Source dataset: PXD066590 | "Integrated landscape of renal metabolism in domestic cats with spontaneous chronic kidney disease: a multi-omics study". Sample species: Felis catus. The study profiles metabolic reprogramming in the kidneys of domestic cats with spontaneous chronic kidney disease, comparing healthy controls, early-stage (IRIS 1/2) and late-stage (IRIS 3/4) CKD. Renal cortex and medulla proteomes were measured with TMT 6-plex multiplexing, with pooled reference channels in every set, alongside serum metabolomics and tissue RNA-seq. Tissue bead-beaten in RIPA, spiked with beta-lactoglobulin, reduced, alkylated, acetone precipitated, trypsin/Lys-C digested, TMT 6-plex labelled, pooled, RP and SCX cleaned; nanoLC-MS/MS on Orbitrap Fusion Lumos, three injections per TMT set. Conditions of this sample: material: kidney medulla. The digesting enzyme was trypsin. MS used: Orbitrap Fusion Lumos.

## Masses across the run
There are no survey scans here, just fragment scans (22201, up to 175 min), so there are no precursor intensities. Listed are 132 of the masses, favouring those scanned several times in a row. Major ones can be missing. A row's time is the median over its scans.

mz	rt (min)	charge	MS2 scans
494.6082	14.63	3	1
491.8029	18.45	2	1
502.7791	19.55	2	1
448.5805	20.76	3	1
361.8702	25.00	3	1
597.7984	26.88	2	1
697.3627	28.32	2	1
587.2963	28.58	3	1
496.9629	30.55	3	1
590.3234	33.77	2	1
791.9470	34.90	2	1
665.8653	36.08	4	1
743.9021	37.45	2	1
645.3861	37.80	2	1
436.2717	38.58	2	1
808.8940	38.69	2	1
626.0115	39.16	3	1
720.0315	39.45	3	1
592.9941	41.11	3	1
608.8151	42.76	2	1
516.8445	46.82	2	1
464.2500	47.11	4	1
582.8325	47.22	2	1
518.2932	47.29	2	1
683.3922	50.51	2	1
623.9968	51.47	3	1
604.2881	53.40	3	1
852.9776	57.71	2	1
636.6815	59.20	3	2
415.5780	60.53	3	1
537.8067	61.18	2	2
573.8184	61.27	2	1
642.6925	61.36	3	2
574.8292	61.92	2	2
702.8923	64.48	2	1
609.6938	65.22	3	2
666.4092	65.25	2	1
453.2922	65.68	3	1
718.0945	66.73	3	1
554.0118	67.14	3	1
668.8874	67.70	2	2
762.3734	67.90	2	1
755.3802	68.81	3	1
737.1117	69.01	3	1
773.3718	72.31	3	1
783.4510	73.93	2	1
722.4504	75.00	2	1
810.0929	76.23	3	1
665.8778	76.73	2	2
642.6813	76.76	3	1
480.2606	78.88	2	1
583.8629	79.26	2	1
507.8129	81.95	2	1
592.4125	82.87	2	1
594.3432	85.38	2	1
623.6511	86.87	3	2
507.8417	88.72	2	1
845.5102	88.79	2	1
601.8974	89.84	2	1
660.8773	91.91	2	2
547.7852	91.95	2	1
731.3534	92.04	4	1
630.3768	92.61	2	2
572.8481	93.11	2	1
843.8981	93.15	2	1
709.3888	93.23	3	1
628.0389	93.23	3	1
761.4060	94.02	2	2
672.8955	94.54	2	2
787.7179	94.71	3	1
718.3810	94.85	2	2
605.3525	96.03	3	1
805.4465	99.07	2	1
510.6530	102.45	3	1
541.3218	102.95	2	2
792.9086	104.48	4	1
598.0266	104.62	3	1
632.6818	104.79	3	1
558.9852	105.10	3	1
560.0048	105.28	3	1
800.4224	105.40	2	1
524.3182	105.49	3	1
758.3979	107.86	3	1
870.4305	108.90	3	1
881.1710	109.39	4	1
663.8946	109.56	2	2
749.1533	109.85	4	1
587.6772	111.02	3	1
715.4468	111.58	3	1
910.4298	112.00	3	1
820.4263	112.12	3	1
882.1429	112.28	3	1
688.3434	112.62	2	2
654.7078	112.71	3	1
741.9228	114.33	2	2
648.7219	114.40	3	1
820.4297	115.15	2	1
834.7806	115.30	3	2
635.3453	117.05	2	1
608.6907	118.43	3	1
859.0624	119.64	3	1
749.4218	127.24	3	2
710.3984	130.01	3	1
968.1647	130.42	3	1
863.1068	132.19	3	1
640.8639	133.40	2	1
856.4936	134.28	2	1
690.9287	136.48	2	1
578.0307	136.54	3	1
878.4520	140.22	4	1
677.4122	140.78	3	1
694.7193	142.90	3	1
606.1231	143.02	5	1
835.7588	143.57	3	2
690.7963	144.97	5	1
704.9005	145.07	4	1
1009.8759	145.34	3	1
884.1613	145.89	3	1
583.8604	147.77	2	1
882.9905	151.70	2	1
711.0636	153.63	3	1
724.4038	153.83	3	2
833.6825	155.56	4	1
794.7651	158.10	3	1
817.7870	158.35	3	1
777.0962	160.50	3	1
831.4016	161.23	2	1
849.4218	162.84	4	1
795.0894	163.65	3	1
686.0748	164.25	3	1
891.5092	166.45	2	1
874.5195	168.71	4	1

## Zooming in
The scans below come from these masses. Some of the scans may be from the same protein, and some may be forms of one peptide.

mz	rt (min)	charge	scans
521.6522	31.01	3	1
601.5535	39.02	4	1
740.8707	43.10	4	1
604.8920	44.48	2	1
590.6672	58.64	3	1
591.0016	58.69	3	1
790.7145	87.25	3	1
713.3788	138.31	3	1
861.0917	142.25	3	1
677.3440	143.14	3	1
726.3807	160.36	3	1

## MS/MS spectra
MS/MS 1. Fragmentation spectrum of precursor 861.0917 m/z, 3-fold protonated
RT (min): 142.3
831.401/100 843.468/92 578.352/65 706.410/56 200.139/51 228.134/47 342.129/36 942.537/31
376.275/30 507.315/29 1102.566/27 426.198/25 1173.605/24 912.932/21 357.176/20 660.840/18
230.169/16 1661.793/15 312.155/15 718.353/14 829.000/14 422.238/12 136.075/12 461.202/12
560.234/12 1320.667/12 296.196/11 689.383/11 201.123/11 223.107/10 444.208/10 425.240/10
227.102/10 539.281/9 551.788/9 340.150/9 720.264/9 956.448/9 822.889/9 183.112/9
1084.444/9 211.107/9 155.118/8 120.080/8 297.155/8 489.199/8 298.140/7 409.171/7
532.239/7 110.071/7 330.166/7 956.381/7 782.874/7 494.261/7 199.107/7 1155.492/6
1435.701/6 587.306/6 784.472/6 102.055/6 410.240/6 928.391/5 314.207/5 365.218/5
Match: NLESLLSYPEDFAC[Carbamidomethyl]VHQAMK[TMT6plex], very high
Source protein: Serpin domain-containing protein (SERPING1, A0ABI7Y7Z6)
Ion assignments:
- imm(E), 102.055
- imm(H), 110.071
- imm(F), 120.080
- imm(Y), 136.075
- int. SL-H2O, 183.112
- int. PE-CO, 199.107
- a2+, 200.139
- int. SL, 201.123
- b2-NH3+, 211.107
- int. PE, 227.102
- b2+, 228.134
- cleaved tag, 230.169
- int. SLL-H2O, 296.196
- int. LES-H2O, 312.155
- int. SLL, 314.207
- int. LES, 330.166
- b3-NH3+, 340.150
- int. PED, 342.129
- b3+, 357.176
- y1+, 376.275
- y5++, 422.238
- b4-H2O+, 426.198
- b4+, 444.208
- int. PEDF, 489.199
- y2+, 507.315
- b5-H2O+, 539.281
- y7++, 551.788
- int. PEDFA, 560.234
- y3+, 578.352
- y8++, 587.306
- y9++, 660.840
- y4-NH3+, 689.383
- y4+, 706.410
- y10++, 718.353
- int. PEDFAC[Carbamidomethyl], 720.264
- y11++, 782.874
- y12-NH3++, 822.889
- y12++, 831.401
- y5+, 843.468
- y13++, 912.932
- y6+, 942.537
- y14++, 956.448
- y7+, 1102.566
- y8+, 1173.605
- y9+, 1320.667
- y10+, 1435.701
- y12+, 1661.793

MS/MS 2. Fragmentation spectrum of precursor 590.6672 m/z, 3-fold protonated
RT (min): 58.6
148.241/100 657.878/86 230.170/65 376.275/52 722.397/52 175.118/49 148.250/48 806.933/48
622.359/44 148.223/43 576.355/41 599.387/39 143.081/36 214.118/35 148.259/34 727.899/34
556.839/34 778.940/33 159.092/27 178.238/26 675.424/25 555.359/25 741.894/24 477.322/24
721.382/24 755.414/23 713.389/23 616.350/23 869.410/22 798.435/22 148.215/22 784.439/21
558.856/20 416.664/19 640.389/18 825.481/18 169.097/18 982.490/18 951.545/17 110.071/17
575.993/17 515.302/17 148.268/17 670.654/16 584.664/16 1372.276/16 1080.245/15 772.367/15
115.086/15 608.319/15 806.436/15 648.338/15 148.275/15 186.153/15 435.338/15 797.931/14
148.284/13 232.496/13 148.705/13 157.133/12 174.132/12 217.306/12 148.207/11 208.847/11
Match: [TMT6plex]-VGETWQERPAVLR, moderate
Source protein: Zinc finger protein 185 with LIM domain (ZNF185, A0ABI7VS07), if the peptide is right
Ion assignments:
- imm(W), 159.092
- y1+, 175.118
- cleaved tag, 230.170
- b3+, 515.302
- y5+, 555.359
- parent-H2O+++, 584.664
- b8++, 608.319
- b4+, 616.350
- b9-NH3++, 648.338
- y12++, 721.382
- b11++, 741.894
- b12++, 798.435
- y8-NH3+, 951.545

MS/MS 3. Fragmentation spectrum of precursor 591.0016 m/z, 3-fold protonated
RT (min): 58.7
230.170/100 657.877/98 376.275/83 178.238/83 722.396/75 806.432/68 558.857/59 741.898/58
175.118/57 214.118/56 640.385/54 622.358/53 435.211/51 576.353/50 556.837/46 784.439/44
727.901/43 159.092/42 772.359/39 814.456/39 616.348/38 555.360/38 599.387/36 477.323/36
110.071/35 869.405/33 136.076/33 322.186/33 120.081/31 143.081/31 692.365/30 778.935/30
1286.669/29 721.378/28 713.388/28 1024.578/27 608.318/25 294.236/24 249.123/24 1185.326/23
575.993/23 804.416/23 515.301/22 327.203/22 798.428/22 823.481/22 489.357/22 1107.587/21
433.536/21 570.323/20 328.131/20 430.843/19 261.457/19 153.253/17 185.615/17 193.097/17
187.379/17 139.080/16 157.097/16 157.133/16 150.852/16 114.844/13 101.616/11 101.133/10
Match: [TMT6plex]-VGETWQERPAVLR picked at isotope +1, very high
Source protein: Zinc finger protein 185 with LIM domain (ZNF185, A0ABI7VS07)
Ion assignments:
- imm(W), 159.092
- y1+, 175.118
- cleaved tag, 230.170
- b3+, 515.301
- y5+, 555.360
- b8++, 608.318
- b4+, 616.348
- b10++, 692.365
- y12++, 721.378
- b11++, 741.898
- y7-NH3+, 823.481

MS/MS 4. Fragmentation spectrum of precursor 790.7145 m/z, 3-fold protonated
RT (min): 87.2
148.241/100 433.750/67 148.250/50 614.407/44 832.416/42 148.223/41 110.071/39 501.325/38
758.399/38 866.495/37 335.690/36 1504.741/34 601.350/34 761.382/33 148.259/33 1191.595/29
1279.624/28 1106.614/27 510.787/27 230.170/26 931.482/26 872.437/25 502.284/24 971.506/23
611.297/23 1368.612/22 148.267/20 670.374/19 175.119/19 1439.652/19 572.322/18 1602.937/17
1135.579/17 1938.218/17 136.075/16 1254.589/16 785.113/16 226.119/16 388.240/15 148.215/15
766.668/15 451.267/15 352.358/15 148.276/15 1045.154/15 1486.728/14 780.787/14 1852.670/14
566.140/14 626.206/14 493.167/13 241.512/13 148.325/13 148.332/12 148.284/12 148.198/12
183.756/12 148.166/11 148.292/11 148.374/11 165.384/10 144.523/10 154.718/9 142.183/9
Match: [TMT6plex]-GTNVC[Carbamidomethyl]AVANGGC[Carbamidomethyl]QQLC[Carbamidomethyl]LYR, very high
Source protein: EGF-like domain-containing protein (LRP1, A0ABI7YCZ1)
Ion assignments:
- imm(Y), 136.075
- y1+, 175.119
- cleaved tag, 230.170
- b2+, 388.240
- y3+, 451.267
- b3+, 502.284
- b4+, 601.350
- y4+, 611.297
- b5+, 761.382
- b6+, 832.416
- b7+, 931.482
- y11+, 1368.612
- y12+, 1439.652

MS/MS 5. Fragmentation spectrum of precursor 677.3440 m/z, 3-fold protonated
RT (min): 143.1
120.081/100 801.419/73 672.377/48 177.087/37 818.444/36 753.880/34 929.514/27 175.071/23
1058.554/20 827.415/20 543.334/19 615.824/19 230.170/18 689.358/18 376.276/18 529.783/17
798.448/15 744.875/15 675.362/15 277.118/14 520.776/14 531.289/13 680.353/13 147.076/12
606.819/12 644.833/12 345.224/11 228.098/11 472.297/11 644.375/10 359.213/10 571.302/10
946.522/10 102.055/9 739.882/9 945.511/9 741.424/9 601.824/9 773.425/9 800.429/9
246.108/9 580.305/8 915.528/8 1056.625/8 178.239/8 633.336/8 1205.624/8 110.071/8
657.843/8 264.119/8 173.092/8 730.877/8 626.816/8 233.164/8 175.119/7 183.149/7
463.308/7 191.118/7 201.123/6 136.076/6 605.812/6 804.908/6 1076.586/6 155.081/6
Match: ELAEEK[TMT6plex]ETAFEFLSSA, very high
Source protein: Malate dehydrogenase, cytoplasmic (MDH1, Q7YRU4)
Ion assignments:
- a1+, 102.055
- imm(F), 120.081
- y2+, 177.087
- cleaved tag, 230.170
- y3-H2O+, 246.108
- y3+, 264.119
- b7-H2O++, 520.776
- b7++, 529.783
- b8-H2O++, 571.302
- b8++, 580.305
- b9-H2O++, 606.819
- b9++, 615.824
- b10-H2O++, 680.353
- b10++, 689.358
- b11-H2O++, 744.875
- b11++, 753.880
- b12++, 827.415
- b6+, 929.514
- b7+, 1058.554

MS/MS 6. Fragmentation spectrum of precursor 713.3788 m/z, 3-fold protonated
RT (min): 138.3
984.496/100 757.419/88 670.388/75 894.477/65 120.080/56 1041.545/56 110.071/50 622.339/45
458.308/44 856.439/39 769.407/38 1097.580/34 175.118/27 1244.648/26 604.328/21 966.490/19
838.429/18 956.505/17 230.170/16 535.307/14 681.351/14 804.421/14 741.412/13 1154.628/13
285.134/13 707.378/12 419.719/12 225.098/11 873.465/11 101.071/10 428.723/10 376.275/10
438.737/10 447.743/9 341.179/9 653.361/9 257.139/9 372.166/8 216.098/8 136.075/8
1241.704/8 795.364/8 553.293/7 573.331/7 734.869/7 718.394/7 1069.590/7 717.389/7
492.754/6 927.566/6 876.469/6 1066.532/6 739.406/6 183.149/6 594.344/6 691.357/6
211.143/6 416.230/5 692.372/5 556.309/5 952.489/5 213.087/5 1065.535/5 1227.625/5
Match: [TMT6plex]-GFTSFSQIFHSPDLAVR, very high
Source protein: Serpin domain-containing protein (SERPING1, A0ABI7Y7Z6)
Ion assignments:
- imm(Q), 101.071
- imm(H), 110.071
- imm(F), 120.080
- y1+, 175.118
- int. PD, 213.087
- int. SQ, 216.098
- int. HS, 225.098
- cleaved tag, 230.170
- int. FH-CO, 257.139
- int. FH, 285.134
- int. FHS, 372.166
- y8-H2O++, 438.737
- y8++, 447.743
- y4+, 458.308
- b3+, 535.307
- y5-NH3+, 556.309
- y5+, 573.331
- a4+, 594.344
- b4-H2O+, 604.328
- b4+, 622.339
- y6-NH3+, 653.361
- y6+, 670.388
- b10++, 691.357
- parent-H2O+++, 707.378
- b11++, 734.869
- y7-H2O+, 739.406
- a5+, 741.412
- y7+, 757.419
- b5+, 769.407
- b6-H2O+, 838.429
- b6+, 856.439
- y8-H2O+, 876.469
- y8+, 894.477
- a7+, 956.505
- b7-H2O+, 966.490
- b7+, 984.496
- y9+, 1041.545
- a8+, 1069.590
- b8+, 1097.580
- y10+, 1154.628
- b9-NH3+, 1227.625
- b9+, 1244.648

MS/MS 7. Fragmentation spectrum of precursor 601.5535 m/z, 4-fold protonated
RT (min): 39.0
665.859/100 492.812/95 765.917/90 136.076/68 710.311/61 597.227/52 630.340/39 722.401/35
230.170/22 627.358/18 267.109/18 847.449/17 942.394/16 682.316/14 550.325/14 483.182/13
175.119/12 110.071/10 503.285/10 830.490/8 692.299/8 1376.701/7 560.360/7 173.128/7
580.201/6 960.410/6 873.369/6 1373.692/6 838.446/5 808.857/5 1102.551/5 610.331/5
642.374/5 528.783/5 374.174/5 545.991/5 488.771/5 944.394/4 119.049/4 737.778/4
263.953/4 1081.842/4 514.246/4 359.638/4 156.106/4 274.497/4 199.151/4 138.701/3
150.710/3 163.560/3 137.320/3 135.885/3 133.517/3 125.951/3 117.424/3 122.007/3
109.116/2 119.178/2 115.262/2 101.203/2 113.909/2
Match: HESENLYSIAC[Carbamidomethyl]DK[TMT6plex]PQQVR, very high
Source protein: VWFA domain-containing protein (COL6A2, A0ABI8AFK9)
Ion assignments:
- imm(H), 110.071
- imm(Y), 136.076
- y1+, 175.119
- cleaved tag, 230.170
- b2+, 267.109
- b4+, 483.182
- y6++, 492.812
- y7++, 550.325
- b5-NH3+, 580.201
- b5+, 597.227
- y5-NH3+, 610.331
- y5+, 627.358
- y8++, 630.340
- y9++, 665.859
- a6+, 682.316
- b6-H2O+, 692.299
- b6+, 710.311
- y10++, 722.401
- y11++, 765.917
- y12-H2O++, 838.446
- y12++, 847.449
- b7+, 873.369
- b8-H2O+, 942.394
- b8+, 960.410

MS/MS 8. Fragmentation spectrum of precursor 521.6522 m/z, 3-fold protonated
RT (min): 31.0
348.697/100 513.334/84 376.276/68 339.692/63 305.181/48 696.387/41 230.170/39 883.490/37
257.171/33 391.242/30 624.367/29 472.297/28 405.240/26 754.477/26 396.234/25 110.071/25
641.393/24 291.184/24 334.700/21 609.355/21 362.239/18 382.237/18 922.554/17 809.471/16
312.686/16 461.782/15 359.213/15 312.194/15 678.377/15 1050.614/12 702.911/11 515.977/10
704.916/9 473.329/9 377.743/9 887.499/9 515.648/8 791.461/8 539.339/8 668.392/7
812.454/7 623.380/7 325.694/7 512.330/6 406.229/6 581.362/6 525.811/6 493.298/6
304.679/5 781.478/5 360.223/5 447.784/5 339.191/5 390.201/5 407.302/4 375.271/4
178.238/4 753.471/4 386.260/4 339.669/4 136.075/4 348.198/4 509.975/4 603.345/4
Match: [TMT6plex]-EHLISLQHK[TMT6plex], moderate
Ion assignments:
- imm(H), 110.071
- cleaved tag, 230.170
- y2++, 257.171
- b3++, 305.181
- y3-NH3++, 312.686
- b1+, 359.213
- y1+, 376.276
- y4++, 377.743
- b5-H2O++, 396.234
- b5++, 405.240
- b6++, 461.782
- y2+, 513.334
- parent-H2O+++, 515.648
- parent-NH3+++, 515.977
- b7++, 525.811
- a3+, 581.362
- b3+, 609.355
- y3-H2O+, 623.380
- y3-NH3+, 624.367
- y3+, 641.393
- y4+, 754.477
- a5+, 781.478
- b5-H2O+, 791.461
- b5+, 809.471
- b6+, 922.554
- b7+, 1050.614

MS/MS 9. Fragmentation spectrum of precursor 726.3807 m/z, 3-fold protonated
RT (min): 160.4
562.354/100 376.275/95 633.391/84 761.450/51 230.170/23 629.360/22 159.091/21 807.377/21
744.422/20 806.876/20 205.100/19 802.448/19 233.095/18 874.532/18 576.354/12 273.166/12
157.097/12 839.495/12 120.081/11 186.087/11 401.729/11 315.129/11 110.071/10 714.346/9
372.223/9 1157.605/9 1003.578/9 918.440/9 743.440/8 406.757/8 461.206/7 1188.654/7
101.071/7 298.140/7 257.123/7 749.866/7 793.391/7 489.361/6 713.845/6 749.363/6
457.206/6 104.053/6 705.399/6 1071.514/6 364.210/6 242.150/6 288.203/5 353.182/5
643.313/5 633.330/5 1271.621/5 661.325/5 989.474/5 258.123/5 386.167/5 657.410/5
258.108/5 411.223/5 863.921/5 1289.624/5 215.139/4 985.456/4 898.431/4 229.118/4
Match: TMLDSLWAAGQELQAWK[TMT6plex], very high
Source protein: Triokinase/FMN cyclase (TKFC, A0ABI8ABE6)
Ion assignments:
- imm(Q), 101.071
- imm(M), 104.053
- imm(W), 159.091
- int. GQ, 186.087
- a2+, 205.100
- int. LD, 229.118
- cleaved tag, 230.170
- b2+, 233.095
- int. LQ, 242.150
- int. AGQ, 257.123
- int. QE, 258.108
- int. WA, 258.123
- y2-NH3++, 273.166
- int. GQE, 315.129
- y1+, 376.275
- int. AGQE, 386.167
- b4+, 461.206
- y2+, 562.354
- a6+, 633.330
- y3+, 633.391
- b6-H2O+, 643.313
- b6+, 661.325
- y4-H2O+, 743.440
- y4-NH3+, 744.422
- y4+, 761.450
- y5+, 874.532
- b8+, 918.440
- b9+, 989.474
- y6+, 1003.578
- y8+, 1188.654

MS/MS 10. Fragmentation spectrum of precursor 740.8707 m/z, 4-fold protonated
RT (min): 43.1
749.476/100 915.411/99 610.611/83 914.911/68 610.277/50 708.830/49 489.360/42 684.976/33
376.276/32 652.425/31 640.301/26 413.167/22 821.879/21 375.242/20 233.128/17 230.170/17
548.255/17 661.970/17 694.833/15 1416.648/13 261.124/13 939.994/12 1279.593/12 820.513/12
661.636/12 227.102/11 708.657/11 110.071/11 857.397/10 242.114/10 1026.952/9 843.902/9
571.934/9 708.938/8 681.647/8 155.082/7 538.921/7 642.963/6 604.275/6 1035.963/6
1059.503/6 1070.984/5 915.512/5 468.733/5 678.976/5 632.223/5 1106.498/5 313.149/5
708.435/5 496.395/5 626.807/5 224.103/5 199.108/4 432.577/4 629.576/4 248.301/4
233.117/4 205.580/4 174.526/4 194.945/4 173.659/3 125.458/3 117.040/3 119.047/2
Match: [TMT6plex]-YC[Carbamidomethyl]RPESQEHPEADPGSAAPYLK[TMT6plex], very high
Source protein: Signal transducer and activator of transcription (STAT3, A0ABI7ZCK2)
Ion assignments:
- imm(H), 110.071
- int. PG, 155.082
- int. PE-CO, 199.108
- int. PGS-H2O, 224.103
- int. PE, 227.102
- cleaved tag, 230.170
- int. PY-CO, 233.128
- int. PGS, 242.114
- int. PY, 261.124
- int. PGSA, 313.149
- y4++, 375.242
- y1+, 376.276
- int. PEAD, 413.167
- y2+, 489.360
- b11+++, 548.255
- b12+++, 571.934
- b13+++, 610.277
- b13+++ isotope, 610.611
- b8++, 640.301
- y3+, 652.425
- b15+++, 661.636
- b15+++ isotope, 661.970
- b9++, 708.830
- y4+, 749.476
- y5+, 820.513
- b11++, 821.879
- b12++, 857.397
- b13++, 914.911
- b13++ isotope, 915.411
- b16-NH3++, 1026.952
- b17++, 1070.984
- b18++, 1106.498
- b8+, 1279.593
- b9+, 1416.648

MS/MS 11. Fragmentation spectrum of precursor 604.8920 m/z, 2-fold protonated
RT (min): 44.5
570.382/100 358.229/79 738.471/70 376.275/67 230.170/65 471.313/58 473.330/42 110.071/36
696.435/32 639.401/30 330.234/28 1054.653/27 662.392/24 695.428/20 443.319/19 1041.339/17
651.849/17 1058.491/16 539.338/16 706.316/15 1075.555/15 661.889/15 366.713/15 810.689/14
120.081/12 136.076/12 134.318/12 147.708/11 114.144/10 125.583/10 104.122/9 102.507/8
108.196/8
Match: [TMT6plex]-IQAPPPK[TMT6plex], high; else [TMT6plex]-QIAPPPK[TMT6plex], very low
Source protein: BAT2 N-terminal domain-containing protein (PRRC2A, A0ABI7ZDB4)
Ion assignments (top candidate):
- cleaved tag, 230.170
- y1+, 376.275
- a2+, 443.319
- b2+, 471.313
- y2+, 473.330
- y3+, 570.382
- b4+, 639.401
- y5+, 738.471

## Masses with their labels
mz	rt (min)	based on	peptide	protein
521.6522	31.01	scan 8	[TMT6plex]-EHLISLQHK[TMT6plex] (uncertain)	-
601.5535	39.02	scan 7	HESENLYSIAC[Carbamidomethyl]DK[TMT6plex]PQQVR	COL6A2
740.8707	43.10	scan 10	[TMT6plex]-YC[Carbamidomethyl]RPESQEHPEADPGSAAPYLK[TMT6plex]	STAT3
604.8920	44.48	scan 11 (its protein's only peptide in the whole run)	[TMT6plex]-IQAPPPK[TMT6plex]	PRRC2A (rests on one peptide)
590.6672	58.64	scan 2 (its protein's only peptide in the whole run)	[TMT6plex]-VGETWQERPAVLR (uncertain)	ZNF185, if the peptide is right (rests on one peptide)
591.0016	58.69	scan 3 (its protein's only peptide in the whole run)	[TMT6plex]-VGETWQERPAVLR picked at isotope +1	ZNF185 (rests on one peptide)
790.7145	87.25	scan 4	[TMT6plex]-GTNVC[Carbamidomethyl]AVANGGC[Carbamidomethyl]QQLC[Carbamidomethyl]LYR	LRP1
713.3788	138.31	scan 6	[TMT6plex]-GFTSFSQIFHSPDLAVR	SERPING1
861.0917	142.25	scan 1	NLESLLSYPEDFAC[Carbamidomethyl]VHQAMK[TMT6plex]	SERPING1
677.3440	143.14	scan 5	ELAEEK[TMT6plex]ETAFEFLSSA	MDH1
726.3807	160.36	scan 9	TMLDSLWAAGQELQAWK[TMT6plex]	TKFC

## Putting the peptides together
- Scans 1 and 6: 2 peptides of Serpin domain-containing protein (SERPING1, A0ABI7Y7Z6). These scans cover residues 204-223 and 229-245 of its 512 residues.